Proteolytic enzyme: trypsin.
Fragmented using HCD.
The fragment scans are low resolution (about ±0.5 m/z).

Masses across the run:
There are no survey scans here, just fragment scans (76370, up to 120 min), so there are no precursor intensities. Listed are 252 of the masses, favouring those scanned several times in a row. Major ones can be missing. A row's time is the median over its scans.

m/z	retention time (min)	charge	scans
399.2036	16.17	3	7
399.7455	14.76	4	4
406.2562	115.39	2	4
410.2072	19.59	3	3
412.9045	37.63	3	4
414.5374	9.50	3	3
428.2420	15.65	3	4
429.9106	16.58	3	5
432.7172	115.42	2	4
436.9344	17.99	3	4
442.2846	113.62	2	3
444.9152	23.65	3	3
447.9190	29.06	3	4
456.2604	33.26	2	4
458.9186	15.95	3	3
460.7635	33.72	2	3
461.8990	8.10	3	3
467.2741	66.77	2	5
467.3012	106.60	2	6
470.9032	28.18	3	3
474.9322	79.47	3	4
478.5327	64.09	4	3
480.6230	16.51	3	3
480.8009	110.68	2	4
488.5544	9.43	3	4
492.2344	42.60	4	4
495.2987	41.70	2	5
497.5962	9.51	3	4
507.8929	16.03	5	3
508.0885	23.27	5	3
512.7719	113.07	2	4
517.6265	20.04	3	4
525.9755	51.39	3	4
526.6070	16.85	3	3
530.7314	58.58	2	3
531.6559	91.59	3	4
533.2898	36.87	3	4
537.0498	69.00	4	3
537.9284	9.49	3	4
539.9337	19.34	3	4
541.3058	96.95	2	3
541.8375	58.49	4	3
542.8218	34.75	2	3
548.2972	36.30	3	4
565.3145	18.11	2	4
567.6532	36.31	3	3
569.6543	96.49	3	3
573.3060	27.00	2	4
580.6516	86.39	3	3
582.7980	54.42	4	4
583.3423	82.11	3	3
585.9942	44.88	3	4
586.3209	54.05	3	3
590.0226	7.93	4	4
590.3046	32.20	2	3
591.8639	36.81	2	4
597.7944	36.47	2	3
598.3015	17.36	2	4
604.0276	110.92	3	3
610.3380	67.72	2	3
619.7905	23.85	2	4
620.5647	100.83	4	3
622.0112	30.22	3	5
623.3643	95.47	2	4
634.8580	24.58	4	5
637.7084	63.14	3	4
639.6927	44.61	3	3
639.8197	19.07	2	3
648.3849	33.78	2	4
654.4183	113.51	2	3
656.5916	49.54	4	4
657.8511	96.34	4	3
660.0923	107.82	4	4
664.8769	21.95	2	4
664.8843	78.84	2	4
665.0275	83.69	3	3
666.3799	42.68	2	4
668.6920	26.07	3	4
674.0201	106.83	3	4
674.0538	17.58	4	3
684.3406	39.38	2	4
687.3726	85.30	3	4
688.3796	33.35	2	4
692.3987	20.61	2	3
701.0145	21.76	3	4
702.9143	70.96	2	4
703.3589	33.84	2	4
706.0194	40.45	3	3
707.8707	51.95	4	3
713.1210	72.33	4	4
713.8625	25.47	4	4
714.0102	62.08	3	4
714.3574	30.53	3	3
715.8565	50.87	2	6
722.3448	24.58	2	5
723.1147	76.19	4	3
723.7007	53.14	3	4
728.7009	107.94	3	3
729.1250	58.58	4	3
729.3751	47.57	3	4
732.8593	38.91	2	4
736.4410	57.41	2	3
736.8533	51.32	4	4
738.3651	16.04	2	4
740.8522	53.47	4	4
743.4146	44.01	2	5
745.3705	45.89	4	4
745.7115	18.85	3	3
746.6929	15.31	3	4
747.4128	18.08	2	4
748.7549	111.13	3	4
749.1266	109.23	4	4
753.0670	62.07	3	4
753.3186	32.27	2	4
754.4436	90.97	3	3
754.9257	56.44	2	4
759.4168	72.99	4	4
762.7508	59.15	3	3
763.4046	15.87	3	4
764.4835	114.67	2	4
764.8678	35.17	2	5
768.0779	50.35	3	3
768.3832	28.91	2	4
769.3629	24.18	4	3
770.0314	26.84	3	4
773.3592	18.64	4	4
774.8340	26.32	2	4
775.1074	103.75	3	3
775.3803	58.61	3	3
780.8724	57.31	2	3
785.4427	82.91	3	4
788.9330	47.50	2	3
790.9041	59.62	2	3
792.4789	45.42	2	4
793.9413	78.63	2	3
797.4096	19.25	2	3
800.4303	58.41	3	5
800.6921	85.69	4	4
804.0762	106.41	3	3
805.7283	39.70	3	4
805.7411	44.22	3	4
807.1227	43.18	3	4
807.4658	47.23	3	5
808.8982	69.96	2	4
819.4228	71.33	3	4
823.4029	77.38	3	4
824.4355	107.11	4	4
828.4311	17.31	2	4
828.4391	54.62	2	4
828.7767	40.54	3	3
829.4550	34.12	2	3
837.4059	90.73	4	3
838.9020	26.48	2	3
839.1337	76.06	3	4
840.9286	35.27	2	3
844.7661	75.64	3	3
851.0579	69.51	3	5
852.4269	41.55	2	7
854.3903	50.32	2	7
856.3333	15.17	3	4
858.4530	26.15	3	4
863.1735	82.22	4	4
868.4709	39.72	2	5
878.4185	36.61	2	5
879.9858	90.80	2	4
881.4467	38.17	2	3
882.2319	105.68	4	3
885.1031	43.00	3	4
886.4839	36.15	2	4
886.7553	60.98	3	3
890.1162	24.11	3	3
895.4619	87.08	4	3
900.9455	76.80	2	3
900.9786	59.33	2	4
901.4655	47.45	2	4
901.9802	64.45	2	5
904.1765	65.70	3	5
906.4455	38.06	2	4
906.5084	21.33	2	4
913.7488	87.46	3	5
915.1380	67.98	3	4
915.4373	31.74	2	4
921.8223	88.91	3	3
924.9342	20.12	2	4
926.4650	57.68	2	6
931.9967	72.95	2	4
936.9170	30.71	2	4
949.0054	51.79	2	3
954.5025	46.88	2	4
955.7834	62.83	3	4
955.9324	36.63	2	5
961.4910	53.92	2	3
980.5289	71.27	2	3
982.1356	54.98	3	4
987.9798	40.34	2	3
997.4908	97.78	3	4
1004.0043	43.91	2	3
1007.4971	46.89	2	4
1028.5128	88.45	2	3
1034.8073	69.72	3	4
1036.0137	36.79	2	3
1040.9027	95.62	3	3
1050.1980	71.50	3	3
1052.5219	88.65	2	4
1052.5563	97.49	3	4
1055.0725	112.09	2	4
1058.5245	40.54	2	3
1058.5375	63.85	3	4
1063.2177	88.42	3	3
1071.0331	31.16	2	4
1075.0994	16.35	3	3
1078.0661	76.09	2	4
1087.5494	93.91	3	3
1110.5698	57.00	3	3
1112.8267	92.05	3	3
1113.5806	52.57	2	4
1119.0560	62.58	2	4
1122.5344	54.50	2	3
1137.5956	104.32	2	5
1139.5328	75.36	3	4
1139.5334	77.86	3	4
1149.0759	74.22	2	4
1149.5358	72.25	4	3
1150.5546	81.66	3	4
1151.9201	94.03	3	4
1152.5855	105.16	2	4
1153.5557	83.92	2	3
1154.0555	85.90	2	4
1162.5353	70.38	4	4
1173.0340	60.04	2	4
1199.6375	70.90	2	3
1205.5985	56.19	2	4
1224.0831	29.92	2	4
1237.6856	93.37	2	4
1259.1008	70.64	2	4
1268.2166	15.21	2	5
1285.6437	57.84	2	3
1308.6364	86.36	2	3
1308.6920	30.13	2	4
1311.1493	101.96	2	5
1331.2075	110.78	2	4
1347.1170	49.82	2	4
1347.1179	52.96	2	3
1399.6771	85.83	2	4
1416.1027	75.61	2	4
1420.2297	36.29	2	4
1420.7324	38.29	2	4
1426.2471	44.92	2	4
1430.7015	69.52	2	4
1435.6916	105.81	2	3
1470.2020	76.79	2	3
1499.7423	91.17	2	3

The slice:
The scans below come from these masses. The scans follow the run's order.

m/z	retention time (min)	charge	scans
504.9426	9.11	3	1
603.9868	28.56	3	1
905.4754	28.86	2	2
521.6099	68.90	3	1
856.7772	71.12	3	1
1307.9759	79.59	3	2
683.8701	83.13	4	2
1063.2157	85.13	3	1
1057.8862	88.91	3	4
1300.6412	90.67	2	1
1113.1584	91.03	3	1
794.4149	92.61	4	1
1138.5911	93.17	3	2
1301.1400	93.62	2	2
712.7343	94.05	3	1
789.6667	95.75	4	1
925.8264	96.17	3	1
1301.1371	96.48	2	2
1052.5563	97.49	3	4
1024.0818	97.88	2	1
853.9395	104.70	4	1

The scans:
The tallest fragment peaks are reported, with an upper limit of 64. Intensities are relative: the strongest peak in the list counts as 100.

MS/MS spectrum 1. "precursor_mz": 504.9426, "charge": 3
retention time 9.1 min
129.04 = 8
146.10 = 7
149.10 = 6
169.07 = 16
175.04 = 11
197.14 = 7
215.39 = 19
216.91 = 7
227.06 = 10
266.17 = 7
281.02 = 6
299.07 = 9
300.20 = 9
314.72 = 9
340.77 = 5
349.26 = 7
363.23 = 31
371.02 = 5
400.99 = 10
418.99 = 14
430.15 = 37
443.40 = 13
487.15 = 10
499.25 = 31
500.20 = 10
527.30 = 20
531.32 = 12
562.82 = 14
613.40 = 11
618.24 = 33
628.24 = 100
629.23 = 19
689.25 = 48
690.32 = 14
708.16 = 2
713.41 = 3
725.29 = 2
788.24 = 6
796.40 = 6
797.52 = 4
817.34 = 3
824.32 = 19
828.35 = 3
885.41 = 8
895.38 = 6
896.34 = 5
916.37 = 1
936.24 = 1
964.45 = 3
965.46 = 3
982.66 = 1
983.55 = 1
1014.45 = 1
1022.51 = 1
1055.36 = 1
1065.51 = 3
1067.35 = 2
Suggested sequence: LRSAAEPVASTPASR, 99%
Peaks accounted for: y1 175.04, y4 430.15, y5 531.32, y5++ 266.17, y6 618.24, y7 689.25, y8 788.24, y9 885.41, y9++ 443.40, y10 1014.45, b5 499.25, b6 628.24, b6++ 314.72, b7 725.29, b7++ 363.23, b8 824.32, b9 895.38, y13-H2O++ 613.40, b10-H2O 964.45, b11-H2O 1065.51, b5 isotope 500.20, b6 isotope 629.23, y7 isotope 690.32

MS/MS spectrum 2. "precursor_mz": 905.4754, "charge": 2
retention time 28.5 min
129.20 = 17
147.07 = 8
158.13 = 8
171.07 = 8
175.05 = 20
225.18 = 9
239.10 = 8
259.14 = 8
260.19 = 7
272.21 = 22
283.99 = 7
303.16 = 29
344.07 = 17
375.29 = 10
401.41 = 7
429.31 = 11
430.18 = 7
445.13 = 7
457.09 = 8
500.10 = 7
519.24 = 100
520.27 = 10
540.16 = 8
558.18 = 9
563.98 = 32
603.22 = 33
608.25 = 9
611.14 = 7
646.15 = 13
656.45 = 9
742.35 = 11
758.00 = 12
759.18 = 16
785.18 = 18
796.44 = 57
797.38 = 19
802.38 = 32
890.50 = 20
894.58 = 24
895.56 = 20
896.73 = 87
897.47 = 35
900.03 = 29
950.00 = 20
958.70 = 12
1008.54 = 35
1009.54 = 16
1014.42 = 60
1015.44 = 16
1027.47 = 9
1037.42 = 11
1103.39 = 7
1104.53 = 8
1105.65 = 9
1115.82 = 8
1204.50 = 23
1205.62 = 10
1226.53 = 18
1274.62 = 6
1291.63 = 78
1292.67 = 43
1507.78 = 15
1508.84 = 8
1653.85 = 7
Suggested sequence: RIVQSPDVIPADSEAGR, 99%
Peaks accounted for: y1 175.05, y3 303.16, y5 519.24, y8 802.38, y10 1014.42, y12 1226.53, y16 1653.85, b7 796.44, b9 1008.54, b10 1105.65, b12 1291.63, b14 1507.78, y1-NH3 158.13, b12-NH3 1274.62, a1 129.20, prec-H2O++ 896.73, y5 isotope 520.27, b7 isotope 797.38, b9 isotope 1009.54, y10 isotope 1015.44, b12 isotope 1292.67, b14 isotope 1508.84

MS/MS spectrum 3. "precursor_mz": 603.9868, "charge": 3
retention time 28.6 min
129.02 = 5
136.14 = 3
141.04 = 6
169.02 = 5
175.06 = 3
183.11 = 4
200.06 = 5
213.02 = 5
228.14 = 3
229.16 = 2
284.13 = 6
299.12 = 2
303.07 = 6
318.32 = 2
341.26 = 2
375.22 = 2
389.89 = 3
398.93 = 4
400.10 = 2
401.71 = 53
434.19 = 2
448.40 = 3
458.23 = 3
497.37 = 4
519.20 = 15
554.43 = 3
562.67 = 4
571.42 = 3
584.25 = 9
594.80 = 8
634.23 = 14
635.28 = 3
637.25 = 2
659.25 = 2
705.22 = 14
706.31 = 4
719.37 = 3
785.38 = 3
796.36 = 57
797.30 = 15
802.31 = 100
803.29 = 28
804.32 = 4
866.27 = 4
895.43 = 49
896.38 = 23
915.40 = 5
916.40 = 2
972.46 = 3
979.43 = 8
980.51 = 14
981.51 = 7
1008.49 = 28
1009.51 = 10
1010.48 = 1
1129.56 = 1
The same neutral mass as scan 2, in a different charge state and at about the same time. Shared peaks include scan 2's b7, b9, y1, y3, y5 and y8.
Suggested sequence: RIVQSPDVIPADSEAGR, 99%
Peaks accounted for: y1 175.06, y3 303.07, y5 519.20, y6 634.23, y7 705.22, y8 802.31, y8++ 401.71, y9 915.40, y9++ 458.23, y11 1129.56, b4 497.37, b5 584.25, b7 796.36, b8 895.43, b8++ 448.40, b9 1008.49, a1 129.02, a9 980.51, y6 isotope 635.28, y7 isotope 706.31, b7 isotope 797.30, y8 isotope 803.29, b8 isotope 896.38, y9 isotope 916.40, b9 isotope 1009.51

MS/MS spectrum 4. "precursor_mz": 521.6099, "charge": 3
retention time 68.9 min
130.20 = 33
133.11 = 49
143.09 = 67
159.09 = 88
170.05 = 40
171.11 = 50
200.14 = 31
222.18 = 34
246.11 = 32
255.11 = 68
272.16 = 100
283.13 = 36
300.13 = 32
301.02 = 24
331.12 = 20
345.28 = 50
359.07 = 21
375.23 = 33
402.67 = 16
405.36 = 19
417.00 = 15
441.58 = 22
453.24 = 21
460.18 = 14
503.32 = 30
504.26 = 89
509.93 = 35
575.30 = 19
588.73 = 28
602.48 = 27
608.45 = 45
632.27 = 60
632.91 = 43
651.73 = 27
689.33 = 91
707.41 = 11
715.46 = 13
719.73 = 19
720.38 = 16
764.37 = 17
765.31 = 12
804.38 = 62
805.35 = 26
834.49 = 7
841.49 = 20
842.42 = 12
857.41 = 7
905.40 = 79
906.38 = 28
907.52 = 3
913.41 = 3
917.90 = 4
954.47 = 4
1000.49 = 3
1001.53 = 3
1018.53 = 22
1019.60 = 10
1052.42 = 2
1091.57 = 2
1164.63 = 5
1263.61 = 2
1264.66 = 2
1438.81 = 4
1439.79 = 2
Suggested sequence: WLGGMLTN(deam)WKTVR, 99%
Peaks accounted for: y3 375.23, y4 503.32, y5 689.33, y5++ 345.28, y6 804.38, y6++ 402.67, y7 905.40, y7++ 453.24, y8 1018.53, y8++ 509.93, y9++ 575.30, y11 1263.61, y11++ 632.27, b2 300.13, y8-H2O 1000.49, b8-NH3 857.41, a2 272.16, imm(W) 159.09, y6 isotope 805.35, y7 isotope 906.38, y8 isotope 1019.60

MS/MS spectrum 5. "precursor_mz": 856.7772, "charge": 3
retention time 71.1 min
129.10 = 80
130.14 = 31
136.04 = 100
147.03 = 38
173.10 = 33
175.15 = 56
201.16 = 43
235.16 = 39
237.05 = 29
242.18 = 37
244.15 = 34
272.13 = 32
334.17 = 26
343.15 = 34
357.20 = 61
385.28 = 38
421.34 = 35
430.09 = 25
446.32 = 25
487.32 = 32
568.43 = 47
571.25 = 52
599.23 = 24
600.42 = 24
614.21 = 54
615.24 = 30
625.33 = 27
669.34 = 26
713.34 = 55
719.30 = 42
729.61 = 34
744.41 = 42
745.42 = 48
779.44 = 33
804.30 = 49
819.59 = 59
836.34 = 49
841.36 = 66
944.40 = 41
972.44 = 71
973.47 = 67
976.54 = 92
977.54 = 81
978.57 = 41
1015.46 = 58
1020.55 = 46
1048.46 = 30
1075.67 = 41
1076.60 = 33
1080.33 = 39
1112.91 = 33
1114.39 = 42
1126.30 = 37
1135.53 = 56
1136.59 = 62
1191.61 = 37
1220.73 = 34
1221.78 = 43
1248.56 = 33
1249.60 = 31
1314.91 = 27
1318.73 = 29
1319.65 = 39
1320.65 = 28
Suggested sequence: REGATVVQMYLQDVTASMSRPVK at M+2, 98%
Peaks accounted for: y1 147.03, y7 804.30, y9 976.54, y10 1075.67, y12 1318.73, b6 614.21, b7 713.34, b7++ 357.20, b8 841.36, b8++ 421.34, b9 972.44, b10 1135.53, b10++ 568.43, b11 1248.56, a1 or y1-H2O 129.10, y3 or b3 343.15, y20++ or b20++ 1112.91, imm(Y) 136.04, y10 isotope 1076.60, b11 isotope 1249.60

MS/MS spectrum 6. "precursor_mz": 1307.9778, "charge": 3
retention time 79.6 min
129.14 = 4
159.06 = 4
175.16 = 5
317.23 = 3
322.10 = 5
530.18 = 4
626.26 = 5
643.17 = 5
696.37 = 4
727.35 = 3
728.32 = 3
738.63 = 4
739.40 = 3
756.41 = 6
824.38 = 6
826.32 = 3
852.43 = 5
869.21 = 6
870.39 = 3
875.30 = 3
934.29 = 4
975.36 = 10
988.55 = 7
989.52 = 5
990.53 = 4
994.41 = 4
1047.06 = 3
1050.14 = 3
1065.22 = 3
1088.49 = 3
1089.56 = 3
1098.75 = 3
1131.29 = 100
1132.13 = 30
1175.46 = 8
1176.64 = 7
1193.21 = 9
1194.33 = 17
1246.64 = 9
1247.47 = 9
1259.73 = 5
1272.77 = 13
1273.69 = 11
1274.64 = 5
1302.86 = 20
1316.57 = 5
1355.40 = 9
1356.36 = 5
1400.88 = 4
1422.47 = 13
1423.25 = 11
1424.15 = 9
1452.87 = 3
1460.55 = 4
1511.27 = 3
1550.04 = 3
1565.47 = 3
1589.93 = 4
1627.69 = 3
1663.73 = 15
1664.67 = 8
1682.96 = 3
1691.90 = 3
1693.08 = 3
Suggested sequence: WSDGLHQAVEAKEGVQIQNENQTLASITFQNYFR, 90%
Peaks accounted for: y1 175.16, y2 322.10, y5 727.35, y7 975.36, y8 1088.49, y9 1175.46, y10 1246.64, y12 1460.55, y27++ 1550.04, b6 696.37, b7 824.38, b9 994.41, b11 1194.33, y9 isotope 1176.64, y10 isotope 1247.47

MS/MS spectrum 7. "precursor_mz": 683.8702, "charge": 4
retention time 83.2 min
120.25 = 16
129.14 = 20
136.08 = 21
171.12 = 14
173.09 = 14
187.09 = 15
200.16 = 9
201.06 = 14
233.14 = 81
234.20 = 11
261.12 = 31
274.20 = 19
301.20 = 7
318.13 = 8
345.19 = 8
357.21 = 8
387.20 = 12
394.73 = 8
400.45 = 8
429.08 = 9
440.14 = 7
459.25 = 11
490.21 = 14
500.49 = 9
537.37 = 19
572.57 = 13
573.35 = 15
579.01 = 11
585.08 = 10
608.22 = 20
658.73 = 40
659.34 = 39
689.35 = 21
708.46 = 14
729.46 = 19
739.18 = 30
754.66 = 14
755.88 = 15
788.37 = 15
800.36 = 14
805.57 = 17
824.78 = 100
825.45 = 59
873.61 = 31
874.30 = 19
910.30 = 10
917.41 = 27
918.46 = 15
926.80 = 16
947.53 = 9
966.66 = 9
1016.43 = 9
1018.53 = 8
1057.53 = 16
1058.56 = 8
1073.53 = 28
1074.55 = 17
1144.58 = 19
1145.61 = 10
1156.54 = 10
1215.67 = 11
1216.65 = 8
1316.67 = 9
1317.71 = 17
Suggested sequence: LFGSIGTRDIADAVTAAGVEVAKSEVR, 99%
Peaks accounted for: y2 274.20, y4 490.21, y6 689.35, y6++ 345.19, y7 788.37, y7++ 394.73, y8 917.41, y8++ 459.25, y9 1016.43, y10 1073.53, y10++ 537.37, y11 1144.58, y12 1215.67, y13 1316.67, y13++ 658.73, y14++ 708.46, y22+++ 739.18, y25+++ 824.78, b2 261.12, b3 318.13, b9 947.53, b13 1317.71, b4-H2O 387.20, a2 233.14, y8 isotope 918.46, y10 isotope 1074.55, y11 isotope 1145.61, y12 isotope 1216.65

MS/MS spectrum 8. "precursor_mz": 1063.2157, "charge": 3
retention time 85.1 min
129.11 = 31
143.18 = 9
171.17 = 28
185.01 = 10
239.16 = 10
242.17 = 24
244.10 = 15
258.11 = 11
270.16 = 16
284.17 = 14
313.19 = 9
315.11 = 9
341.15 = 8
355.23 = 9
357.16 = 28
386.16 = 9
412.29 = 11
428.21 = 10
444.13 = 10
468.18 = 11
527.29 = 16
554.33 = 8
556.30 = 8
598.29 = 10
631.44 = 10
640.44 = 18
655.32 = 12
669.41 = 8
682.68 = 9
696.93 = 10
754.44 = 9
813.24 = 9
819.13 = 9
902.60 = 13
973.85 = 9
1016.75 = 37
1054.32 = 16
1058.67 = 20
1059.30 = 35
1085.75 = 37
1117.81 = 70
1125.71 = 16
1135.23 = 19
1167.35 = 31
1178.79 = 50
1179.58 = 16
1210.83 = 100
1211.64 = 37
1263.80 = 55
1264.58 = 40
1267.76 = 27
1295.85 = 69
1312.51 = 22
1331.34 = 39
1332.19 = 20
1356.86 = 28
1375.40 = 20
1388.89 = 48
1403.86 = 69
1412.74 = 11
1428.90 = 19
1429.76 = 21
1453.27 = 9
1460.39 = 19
Suggested sequence: VALQDAGLSVSDIDDVILVGGQTRM(ox)PM(ox)VQK, 90%
Peaks accounted for: y12++ 682.68, y16++ 902.60, y17+++ 640.44, y18++ 1016.75, y20++ 1117.81, y21++ 1167.35, y22++ 1210.83, y24++ 1295.85, y25++ 1331.34, y26++ 1388.89, b2 171.17, b3 284.17, b4 412.29, b5 527.29, b6 598.29, b7 655.32, y1-H2O 129.11, y2-NH3 258.11, y3-NH3 357.16, a2 143.18

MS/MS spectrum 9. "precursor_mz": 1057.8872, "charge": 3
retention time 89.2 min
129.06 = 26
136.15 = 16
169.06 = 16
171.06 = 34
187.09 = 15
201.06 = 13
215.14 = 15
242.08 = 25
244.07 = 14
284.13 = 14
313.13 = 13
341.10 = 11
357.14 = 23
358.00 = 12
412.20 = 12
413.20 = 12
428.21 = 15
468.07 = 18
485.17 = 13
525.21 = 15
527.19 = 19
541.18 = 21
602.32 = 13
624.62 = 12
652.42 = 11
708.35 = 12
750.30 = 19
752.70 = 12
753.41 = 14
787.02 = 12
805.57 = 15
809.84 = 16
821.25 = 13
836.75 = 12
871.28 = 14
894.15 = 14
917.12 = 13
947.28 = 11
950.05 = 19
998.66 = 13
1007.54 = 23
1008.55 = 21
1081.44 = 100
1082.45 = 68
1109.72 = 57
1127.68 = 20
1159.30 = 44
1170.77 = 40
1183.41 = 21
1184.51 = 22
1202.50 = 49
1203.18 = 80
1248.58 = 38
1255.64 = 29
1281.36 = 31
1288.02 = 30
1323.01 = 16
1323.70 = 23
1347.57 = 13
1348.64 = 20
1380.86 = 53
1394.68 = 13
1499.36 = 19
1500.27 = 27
Against scan 8, this peptide measures about 15.99 Da lighter. Shared peaks include that scan's b2, b3, b4 and b5. Shifted by that mass, divided by the ion's charge: that scan's y20++ to 1109.72, y21++ to 1159.30, y22++ to 1202.50, y24++ to 1288.02, y25++ to 1323.01.
Suggested sequence: VALQDAGLSVSDIDDVILVGGQTRM(ox)PMVQK, 85%; alternatively VALQDAGLSVSDIDDVILVGGQTRMPM(ox)VQK, 10%
Positional isomers that this scan does not fully resolve.
Peaks accounted for, taking the likeliest candidate: y5 602.32, y11 1248.58, y12 1347.57, y20++ 1109.72, y21++ 1159.30, y22++ 1202.50, y24++ 1288.02, y25++ 1323.01, y26++ 1380.86, b2 171.06, b3 284.13, b4 412.20, b5 527.19, y1-H2O 129.06, y3-NH3 357.14, b15++ or b8-H2O 750.30

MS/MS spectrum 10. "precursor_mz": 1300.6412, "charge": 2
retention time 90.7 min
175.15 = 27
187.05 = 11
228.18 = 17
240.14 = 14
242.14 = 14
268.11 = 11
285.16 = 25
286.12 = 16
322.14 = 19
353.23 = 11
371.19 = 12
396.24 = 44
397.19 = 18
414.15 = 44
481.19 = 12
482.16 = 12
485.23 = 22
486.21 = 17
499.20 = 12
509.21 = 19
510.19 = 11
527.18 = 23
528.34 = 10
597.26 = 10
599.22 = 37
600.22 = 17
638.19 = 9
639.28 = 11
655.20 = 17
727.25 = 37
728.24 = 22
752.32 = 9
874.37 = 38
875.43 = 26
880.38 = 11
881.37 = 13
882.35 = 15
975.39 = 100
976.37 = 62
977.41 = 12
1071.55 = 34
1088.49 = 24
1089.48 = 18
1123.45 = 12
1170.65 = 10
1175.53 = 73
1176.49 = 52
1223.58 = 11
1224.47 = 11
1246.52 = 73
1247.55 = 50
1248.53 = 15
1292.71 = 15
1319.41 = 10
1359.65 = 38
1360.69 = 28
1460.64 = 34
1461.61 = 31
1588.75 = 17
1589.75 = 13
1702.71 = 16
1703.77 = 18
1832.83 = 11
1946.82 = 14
Compared with scan 6, this peptide measures about 1321.64 Da lighter. Recurring here: scan 6's y1, y2, y5, y7, y8, y9, y10 and y12.
Suggested sequence: EGVQIQNENQTLASITFQNYFR, 99%
Peaks accounted for: y1 175.15, y2 322.14, y3 485.23, y4 599.22, y5 727.25, y6 874.37, y7 975.39, y8 1088.49, y9 1175.53, y10 1246.52, y11 1359.65, y12 1460.64, y13 1588.75, y14 1702.71, b2 187.05, b3 286.12, b4 414.15, b5 527.18, b6 655.20, b3-H2O 268.11, b4-H2O 396.24, b5-H2O 509.21, b6-NH3 638.19, b7-NH3 752.32, b8-H2O 880.38, b8-NH3 881.37, b10-NH3 1123.45, b11-H2O 1223.58, a5 499.20, b5 isotope 528.34, y4 isotope 600.22, y5 isotope 728.24, y6 isotope 875.43, y7 isotope 976.37, y8 isotope 1089.48, y9 isotope 1176.49, y10 isotope 1247.55, y11 isotope 1360.69, y12 isotope 1461.61, y13 isotope 1589.75, y14 isotope 1703.77

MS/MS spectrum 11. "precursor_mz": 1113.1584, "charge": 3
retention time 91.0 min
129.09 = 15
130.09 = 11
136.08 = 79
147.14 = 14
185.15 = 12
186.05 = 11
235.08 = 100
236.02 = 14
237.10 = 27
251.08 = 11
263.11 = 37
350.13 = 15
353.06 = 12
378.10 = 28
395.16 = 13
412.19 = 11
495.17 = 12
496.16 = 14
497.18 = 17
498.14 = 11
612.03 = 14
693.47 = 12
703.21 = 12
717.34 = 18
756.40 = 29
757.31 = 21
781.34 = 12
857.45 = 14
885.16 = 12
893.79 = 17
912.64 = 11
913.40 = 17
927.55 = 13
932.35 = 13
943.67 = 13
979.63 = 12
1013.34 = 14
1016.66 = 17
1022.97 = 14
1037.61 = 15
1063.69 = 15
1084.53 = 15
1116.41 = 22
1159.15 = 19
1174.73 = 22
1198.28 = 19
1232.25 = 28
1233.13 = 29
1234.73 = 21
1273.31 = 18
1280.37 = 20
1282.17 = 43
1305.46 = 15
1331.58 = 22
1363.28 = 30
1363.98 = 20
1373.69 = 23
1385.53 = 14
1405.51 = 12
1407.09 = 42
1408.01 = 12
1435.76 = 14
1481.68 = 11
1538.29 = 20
Suggested sequence: YVDFSYVDGNEYVFMDKEDYTPYTFTK at M+1, 40%; alternatively YVDFSYVDGN(deam)EYVFMDKEDYTPYTFTK, 30%
Deamidation and a 13C precursor both add about 1 Da.
Peaks accounted for, taking the likeliest candidate: y1 147.14, y3 395.16, y4 496.16, y6 756.40, y7 857.45, y14++ 893.79, y19++ 1174.73, y20++ 1232.25, y22++ 1363.28, y23++ 1407.09, b2 263.11, b3 378.10, b19++ 1159.15, y1-H2O 129.09, a2 235.08, a3 350.13, a4 497.18, imm(Y) 136.08

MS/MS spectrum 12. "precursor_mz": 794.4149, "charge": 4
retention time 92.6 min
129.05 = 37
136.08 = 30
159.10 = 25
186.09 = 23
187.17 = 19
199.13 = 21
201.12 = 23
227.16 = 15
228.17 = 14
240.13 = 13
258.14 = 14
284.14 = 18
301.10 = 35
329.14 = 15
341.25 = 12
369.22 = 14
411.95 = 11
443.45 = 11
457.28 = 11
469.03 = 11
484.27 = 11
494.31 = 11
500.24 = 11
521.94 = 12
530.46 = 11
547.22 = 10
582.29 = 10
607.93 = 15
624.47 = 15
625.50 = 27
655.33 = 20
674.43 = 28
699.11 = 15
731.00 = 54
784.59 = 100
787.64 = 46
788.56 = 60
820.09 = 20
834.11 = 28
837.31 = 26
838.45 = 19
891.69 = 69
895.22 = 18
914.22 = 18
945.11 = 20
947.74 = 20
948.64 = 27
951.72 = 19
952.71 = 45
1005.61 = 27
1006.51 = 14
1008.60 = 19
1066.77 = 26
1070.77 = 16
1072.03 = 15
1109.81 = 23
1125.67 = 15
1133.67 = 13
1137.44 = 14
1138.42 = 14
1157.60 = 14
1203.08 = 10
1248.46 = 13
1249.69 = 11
Suggested sequence: VALQDAGLSVSDIDDVILVGGQ(deam)TRM(ox)PMVQK at M+2, 35%; alternatively VALQDAGLSVSDIDDVILVGGQTRMPM(ox)VQK at M+3, 25%; alternatively VALQDAGLSVSDIDDVILVGGQTRM(ox)PMVQK at M+3, 15%; alternatively VALQDAGLSVSDIDDVILVGGQTRM(ox)PMVQ(deam)K at M+2, 15%
Peaks accounted for, taking the likeliest candidate: y11++ 625.50, y16++ 895.22, y17++ 952.71, y19++ 1066.77, y22++ 1203.08, b3 284.14, b7 655.33, y1-H2O 129.05, y2-NH3 258.14, b23-H2O++ 1125.67, y15++ or b9-H2O 837.31

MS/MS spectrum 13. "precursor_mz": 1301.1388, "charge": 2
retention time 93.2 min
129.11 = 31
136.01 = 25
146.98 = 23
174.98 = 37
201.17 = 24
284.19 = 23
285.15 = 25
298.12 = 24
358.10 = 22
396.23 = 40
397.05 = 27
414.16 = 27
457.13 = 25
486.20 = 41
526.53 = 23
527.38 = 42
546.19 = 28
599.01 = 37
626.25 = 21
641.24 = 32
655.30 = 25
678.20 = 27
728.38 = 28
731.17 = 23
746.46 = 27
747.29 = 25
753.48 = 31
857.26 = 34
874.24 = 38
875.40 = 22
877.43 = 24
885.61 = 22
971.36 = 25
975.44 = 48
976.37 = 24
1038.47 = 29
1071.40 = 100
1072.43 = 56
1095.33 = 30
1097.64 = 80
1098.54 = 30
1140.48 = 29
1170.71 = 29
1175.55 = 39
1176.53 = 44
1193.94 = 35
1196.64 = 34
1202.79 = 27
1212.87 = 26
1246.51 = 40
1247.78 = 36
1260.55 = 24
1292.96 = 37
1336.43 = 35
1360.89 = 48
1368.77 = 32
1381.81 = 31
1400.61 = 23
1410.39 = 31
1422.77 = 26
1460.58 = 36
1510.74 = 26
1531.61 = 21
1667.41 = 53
Suggested sequence: EGVQIQNENQTLASITFQNYFR at M+1, 70%; alternatively EGVQIQN(deam)ENQTLASITFQNYFR, 5%
Peaks accounted for, taking the likeliest candidate: y1 174.98, y4 599.01, y6 874.24, y7 975.44, y9 1175.55, y10 1246.51, y12 1460.58, y12++ 731.17, b4 414.16, b5 527.38, b6 655.30, b10 1140.48, imm(Y) 136.01, y6 isotope 875.40, y7 isotope 976.37

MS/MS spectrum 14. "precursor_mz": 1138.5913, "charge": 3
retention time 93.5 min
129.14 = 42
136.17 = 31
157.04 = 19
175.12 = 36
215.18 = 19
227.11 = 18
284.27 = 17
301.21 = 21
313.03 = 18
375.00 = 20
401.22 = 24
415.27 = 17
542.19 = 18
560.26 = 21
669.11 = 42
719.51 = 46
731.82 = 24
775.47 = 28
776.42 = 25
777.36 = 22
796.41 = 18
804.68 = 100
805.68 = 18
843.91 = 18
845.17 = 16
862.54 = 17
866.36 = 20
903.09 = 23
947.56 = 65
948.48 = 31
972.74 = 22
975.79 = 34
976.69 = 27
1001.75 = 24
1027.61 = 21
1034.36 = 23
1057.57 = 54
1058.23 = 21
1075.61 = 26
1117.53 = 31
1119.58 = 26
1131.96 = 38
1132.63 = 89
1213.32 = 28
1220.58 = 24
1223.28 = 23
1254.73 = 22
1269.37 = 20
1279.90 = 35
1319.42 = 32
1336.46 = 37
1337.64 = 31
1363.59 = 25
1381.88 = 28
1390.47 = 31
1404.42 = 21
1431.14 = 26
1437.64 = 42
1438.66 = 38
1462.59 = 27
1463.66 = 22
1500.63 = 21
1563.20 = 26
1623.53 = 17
Suggested sequence: LESNYLRGTIAEDLNDGLTGGFKGDNFLLIR at M+2, 90%
Peaks accounted for: y1 175.12, y3 401.22, y6 775.47, y8 947.56, y9 1075.61, y11 1279.90, y12 1336.46, y12++ 669.11, y13 1437.64, y13++ 719.51, y15++ 804.68, y18++ 975.79, b9 1034.36, b13 1462.59, b13++ 731.82, b16++ 903.09, b25++ 1319.42, b29++ 1563.20, y1-H2O 157.04, b20-H2O++ 1058.23, a2 215.18, a10 1119.58, y29+++ or y9-H2O 1057.57, prec-H2O+++ 1131.96, imm(Y) 136.17, y8 isotope 948.48, y12 isotope 1337.64, y13 isotope 1438.66, b13 isotope 1463.66

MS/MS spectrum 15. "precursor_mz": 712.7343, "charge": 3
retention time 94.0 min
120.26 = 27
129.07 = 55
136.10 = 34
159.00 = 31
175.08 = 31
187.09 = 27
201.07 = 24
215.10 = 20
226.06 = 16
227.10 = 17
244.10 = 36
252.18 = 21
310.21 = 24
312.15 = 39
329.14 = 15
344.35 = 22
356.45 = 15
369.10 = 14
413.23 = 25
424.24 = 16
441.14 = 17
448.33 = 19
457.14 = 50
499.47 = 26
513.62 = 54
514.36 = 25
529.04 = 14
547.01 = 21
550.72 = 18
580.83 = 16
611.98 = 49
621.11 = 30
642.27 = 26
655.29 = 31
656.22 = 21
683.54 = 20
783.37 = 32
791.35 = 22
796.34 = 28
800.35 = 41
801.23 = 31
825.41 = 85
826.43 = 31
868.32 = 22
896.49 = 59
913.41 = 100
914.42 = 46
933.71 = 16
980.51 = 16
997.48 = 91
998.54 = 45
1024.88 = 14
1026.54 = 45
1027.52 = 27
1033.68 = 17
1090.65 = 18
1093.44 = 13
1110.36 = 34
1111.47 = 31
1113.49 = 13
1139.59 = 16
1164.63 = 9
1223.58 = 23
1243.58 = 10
Suggested sequence: SAN(deam)KGMPILLLTALGTIEHR, 85%
Peaks accounted for: y1 175.08, y2 312.15, y3 441.14, y5 655.29, y7 825.41, y7++ 413.23, y8 896.49, y9 997.48, y9++ 499.47, y11 1223.58, y16++ 868.32, b2 159.00, b7++ 344.35, b8 800.35, b9 913.41, b9++ 457.14, b10 1026.54, b10++ 513.62, b11 1139.59, b12++ 621.11, y3-NH3 424.24, y10-H2O++ 547.01, b12-H2O++ or y11++ 611.98, y9-NH3 or y18-H2O++ 980.51, y7 isotope 826.43, b9 isotope 914.42, y9 isotope 998.54, b10 isotope 1027.52

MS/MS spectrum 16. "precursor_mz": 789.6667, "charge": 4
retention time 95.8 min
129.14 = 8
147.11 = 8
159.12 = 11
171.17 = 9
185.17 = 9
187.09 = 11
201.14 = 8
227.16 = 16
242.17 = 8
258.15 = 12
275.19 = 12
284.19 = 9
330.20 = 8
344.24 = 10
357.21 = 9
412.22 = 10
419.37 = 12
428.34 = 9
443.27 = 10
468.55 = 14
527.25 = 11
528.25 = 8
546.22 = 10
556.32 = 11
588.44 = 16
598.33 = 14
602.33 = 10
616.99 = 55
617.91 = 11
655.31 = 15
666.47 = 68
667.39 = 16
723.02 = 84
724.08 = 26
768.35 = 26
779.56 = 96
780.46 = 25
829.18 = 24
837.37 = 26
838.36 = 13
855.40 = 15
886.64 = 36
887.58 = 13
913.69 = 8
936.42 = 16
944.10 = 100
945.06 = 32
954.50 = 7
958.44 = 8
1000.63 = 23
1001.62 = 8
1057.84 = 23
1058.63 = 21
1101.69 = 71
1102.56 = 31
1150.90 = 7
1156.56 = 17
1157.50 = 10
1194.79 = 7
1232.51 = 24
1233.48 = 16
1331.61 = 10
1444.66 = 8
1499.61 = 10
Against scan 9, the neutral mass is about 16.00 Da lighter. Recurring here: that scan's b2, b3, b4, b5 and y5. Moved by the same mass, divided by the ion's charge: that scan's y11 to 1232.51, y12 to 1331.61, y20++ to 1101.69, y21++ to 1150.90, y22++ to 1194.79.
Suggested sequence: VALQDAGLSVSDIDDVILVGGQTRMPMVQK, 99%
Peaks accounted for: y1 147.11, y2 275.19, y5 602.33, y10++ 588.44, y11 1232.51, y11++ 616.99, y12 1331.61, y12++ 666.47, y13 1444.66, y13++ 723.02, y14++ 779.56, y15++ 829.18, y16++ 886.64, y17++ 944.10, y18++ 1000.63, y19++ 1057.84, y20++ 1101.69, y21++ 1150.90, y22++ 1194.79, y27+++ 958.44, b2 171.17, b3 284.19, b4 412.22, b5 527.25, b6 598.33, b7 655.31, b8 768.35, b9 855.40, b9++ 428.34, b10 954.50, b12 1156.56, b15 1499.61, y1-H2O 129.14, y2-NH3 258.15, y3-NH3 357.21, b9-H2O 837.37, b10-H2O 936.42, b9-H2O isotope 838.36, b12 isotope 1157.50, y11 isotope 1233.48

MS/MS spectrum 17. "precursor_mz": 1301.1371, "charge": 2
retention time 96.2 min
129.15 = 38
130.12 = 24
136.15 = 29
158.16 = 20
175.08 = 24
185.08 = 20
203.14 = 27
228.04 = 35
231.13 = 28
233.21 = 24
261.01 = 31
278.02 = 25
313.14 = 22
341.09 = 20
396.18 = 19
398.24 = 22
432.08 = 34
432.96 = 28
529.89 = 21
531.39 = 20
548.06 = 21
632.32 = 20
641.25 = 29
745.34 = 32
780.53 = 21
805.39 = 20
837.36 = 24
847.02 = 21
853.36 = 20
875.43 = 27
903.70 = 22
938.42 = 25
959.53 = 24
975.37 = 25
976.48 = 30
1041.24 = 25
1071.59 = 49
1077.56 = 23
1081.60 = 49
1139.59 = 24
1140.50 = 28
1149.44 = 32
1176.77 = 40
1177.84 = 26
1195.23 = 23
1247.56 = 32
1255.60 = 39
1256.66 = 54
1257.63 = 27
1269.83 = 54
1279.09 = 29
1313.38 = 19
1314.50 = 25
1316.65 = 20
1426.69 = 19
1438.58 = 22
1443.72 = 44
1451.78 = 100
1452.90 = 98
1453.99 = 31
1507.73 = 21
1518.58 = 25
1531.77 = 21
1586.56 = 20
Suggested sequence: EGVQIQNENQTLASITFQN(deam)YFR, 45%; alternatively EGVQIQNENQTLASITFQ(deam)NYFR, 15%
Positional isomers that this scan does not fully resolve.
Peaks accounted for, taking the likeliest candidate: y1 175.08, y6 875.43, y7 976.48, y9 1176.77, y10 1247.56, b10 1140.50, y1-NH3 158.16, y7-NH3 959.53, b4-H2O 396.18, imm(Y) 136.15, y9 isotope 1177.84

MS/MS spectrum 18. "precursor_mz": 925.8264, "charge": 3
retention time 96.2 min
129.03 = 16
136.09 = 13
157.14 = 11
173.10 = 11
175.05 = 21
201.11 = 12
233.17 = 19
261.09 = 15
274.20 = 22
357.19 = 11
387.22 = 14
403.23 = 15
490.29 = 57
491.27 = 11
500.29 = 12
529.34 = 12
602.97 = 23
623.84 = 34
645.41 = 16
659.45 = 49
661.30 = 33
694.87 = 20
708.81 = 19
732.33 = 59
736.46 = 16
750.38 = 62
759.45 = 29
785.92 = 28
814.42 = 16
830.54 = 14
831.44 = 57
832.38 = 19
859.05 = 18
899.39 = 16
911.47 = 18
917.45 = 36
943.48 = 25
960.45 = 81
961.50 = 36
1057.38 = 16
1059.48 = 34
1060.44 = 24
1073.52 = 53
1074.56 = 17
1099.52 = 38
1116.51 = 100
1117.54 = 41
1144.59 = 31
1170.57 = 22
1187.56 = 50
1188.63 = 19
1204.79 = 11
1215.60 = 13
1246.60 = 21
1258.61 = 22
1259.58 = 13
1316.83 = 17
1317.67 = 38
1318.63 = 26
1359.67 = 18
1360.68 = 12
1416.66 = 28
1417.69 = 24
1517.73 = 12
Compared with scan 7, this peptide measures about 43.01 Da heavier. Recurring here: that scan's b2, b13, y2 and y4. Moved by the same mass: scan 7's y6 to 732.33, y7 to 831.44, y8 to 960.45, y9 to 1059.48, y10 to 1116.51.
Suggested sequence: LFGSIGTRDIADAVTAAGVEVAK(carb)SEVR, 90%
Peaks accounted for: y1 175.05, y2 274.20, y3 403.23, y4 490.29, y5 661.30, y6 732.33, y7 831.44, y8 960.45, y9 1059.48, y10 1116.51, y11 1187.56, y12 1258.61, y13 1359.67, b2 261.09, b12 1246.60, b12++ 623.84, b13 1317.67, b13++ 659.45, b14 1416.66, b14++ 708.81, b15 1517.73, b15++ 759.45, b17++ 830.54, b18++ 859.05, y8-NH3 943.48, y10-NH3 1099.52, y11-NH3 1170.57, b4-H2O 387.22, b5-H2O 500.29, b15-H2O++ 750.38, b19-H2O++ 899.39, a2 233.17, b16-H2O++ or b24-H2O+++ 785.92, y4 isotope 491.27, y8 isotope 961.50, y10 isotope 1117.54, y11 isotope 1188.63, y12 isotope 1259.58, b13 isotope 1318.63, y13 isotope 1360.68, b14 isotope 1417.69

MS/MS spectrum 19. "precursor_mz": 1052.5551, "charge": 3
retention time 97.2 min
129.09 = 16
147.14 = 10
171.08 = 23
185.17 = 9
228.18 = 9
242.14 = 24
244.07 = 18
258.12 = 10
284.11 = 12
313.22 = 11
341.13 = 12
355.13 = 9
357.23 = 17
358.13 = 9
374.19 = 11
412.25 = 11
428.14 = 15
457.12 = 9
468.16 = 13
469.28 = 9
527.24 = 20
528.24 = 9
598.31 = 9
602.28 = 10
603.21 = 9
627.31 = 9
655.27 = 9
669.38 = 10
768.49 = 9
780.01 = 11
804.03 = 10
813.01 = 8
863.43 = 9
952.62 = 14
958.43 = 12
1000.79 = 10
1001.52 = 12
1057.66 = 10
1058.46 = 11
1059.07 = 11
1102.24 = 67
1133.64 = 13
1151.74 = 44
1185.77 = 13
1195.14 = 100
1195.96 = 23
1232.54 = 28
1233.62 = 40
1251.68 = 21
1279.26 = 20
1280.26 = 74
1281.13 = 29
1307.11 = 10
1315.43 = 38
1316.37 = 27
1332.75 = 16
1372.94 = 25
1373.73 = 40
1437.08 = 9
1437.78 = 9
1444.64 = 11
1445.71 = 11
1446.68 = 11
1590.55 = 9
The same neutral mass as scan 16, at another charge. Recurring here: that scan's b7, b8, y1, y5, y11, y13, y18++ and y27+++.
Suggested sequence: VALQDAGLSVSDIDDVILVGGQTRMPMVQK, 90%
Peaks accounted for: y1 147.14, y3 374.19, y5 602.28, y11 1232.54, y13 1444.64, y18++ 1000.79, y19++ 1058.46, y25++ 1315.43, y26++ 1372.94, y27++ 1437.08, y27+++ 958.43, b2 171.08, b3 284.11, b4 412.25, b5 527.24, b6 598.31, b7 655.27, b8 768.49, y1-H2O 129.09, y2-NH3 258.12, y3-NH3 357.23, y22-H2O++ 1185.77, a7 627.31, b5 isotope 528.24, y13 isotope 1445.71

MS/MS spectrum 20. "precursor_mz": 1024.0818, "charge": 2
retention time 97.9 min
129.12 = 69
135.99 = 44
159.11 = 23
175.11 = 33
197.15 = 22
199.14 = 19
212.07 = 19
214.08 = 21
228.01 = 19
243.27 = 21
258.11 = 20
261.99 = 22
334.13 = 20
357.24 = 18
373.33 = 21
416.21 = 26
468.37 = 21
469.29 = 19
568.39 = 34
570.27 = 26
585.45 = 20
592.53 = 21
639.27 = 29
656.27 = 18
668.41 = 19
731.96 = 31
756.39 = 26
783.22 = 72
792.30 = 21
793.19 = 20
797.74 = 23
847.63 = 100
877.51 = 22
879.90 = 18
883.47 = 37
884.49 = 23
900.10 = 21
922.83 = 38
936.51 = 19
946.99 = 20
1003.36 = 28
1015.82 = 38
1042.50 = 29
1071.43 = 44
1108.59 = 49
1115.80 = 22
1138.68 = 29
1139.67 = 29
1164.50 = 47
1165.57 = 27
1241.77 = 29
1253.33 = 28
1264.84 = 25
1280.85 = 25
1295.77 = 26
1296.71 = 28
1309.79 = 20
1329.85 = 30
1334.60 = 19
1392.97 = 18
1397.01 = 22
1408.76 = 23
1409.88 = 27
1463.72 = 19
Suggested sequence: (pyro)-QLEERLGLIEVQAPILSR, 99%
Peaks accounted for: y1 175.11, y2 261.99, y5 585.45, y6 656.27, y8 883.47, y12 1295.77, y13 1408.76, y14++ 783.22, y15++ 847.63, b5 639.27, b10 1164.50, b13++ 731.96, y3-H2O 357.24, y10-NH3 1108.59, b7-NH3 792.30, a2 197.15, y8 isotope 884.49, b10 isotope 1165.57

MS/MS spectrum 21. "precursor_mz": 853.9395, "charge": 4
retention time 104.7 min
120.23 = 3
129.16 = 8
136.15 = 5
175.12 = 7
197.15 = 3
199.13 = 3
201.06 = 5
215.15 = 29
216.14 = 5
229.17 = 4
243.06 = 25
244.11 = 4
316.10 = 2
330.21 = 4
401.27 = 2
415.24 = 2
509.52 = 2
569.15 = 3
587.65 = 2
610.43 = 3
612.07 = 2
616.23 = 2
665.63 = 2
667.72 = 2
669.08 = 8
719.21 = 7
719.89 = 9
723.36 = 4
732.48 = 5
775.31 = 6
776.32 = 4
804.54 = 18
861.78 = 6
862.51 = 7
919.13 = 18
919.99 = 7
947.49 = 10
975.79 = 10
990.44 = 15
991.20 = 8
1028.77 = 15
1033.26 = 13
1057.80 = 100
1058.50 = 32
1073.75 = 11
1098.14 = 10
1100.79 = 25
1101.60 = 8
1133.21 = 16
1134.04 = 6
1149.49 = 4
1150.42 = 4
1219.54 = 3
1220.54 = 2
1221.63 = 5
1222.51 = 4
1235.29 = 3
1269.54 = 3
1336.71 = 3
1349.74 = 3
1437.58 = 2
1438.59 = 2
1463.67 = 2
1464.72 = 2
Suggested sequence: LESN(deam)YLRGTIAEDLNDGLTGGFKGDNFLLIR, 65%; alternatively LESNYLR(cit)GTIAEDLNDGLTGGFKGDNFLLIR, 20%
Positional isomers that this scan does not fully resolve.
Peaks accounted for, taking the likeliest candidate: y1 175.12, y3 401.27, y3++ 201.06, y6 775.31, y8 947.49, y12 1336.71, y12++ 669.08, y13 1437.58, y13++ 719.89, y15++ 804.54, y17++ 919.13, y18++ 975.79, y19++ 1033.26, y21++ 1133.21, y27+++ 990.44, y28+++ 1028.77, y29+++ 1057.80, y30+++ 1100.79, b2 243.06, b3 330.21, b11 1219.54, b11++ 610.43, b13 1463.67, a2 215.15, b20-H2O++ or y9-NH3 1058.50, imm(F) 120.23, imm(Y) 136.15, b11 isotope 1220.54, y13 isotope 1438.59, b13 isotope 1464.72

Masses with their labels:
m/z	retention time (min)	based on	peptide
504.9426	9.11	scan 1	LRSAAEPVASTPASR
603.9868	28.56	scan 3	RIVQSPDVIPADSEAGR
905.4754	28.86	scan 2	RIVQSPDVIPADSEAGR
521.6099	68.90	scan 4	WLGGMLTN(deam)WKTVR
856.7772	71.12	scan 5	REGATVVQMYLQDVTASMSRPVK at M+2
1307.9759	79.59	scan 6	WSDGLHQAVEAKEGVQIQNENQTLASITFQNYFR
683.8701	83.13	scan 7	LFGSIGTRDIADAVTAAGVEVAKSEVR
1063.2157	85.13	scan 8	VALQDAGLSVSDIDDVILVGGQTRM(ox)PM(ox)VQK
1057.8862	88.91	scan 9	VALQDAGLSVSDIDDVILVGGQTRM(ox)PMVQK (site uncertain)
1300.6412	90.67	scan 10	EGVQIQNENQTLASITFQNYFR
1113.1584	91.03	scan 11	YVDFSYVDGNEYVFMDKEDYTPYTFTK at M+1 (only a guess)
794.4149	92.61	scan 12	VALQDAGLSVSDIDDVILVGGQ(deam)TRM(ox)PMVQK at M+2 (modification uncertain)
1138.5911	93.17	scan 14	LESNYLRGTIAEDLNDGLTGGFKGDNFLLIR at M+2
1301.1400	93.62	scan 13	EGVQIQNENQTLASITFQNYFR at M+1 (uncertain)
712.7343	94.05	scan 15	SAN(deam)KGMPILLLTALGTIEHR
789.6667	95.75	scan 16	VALQDAGLSVSDIDDVILVGGQTRMPMVQK
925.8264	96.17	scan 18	LFGSIGTRDIADAVTAAGVEVAK(carb)SEVR
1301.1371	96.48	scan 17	EGVQIQNENQTLASITFQN(deam)YFR (only a guess)
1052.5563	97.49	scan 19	VALQDAGLSVSDIDDVILVGGQTRMPMVQK
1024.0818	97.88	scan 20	(pyro)-QLEERLGLIEVQAPILSR
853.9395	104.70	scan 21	LESN(deam)YLRGTIAEDLNDGLTGGFKGDNFLLIR (site uncertain)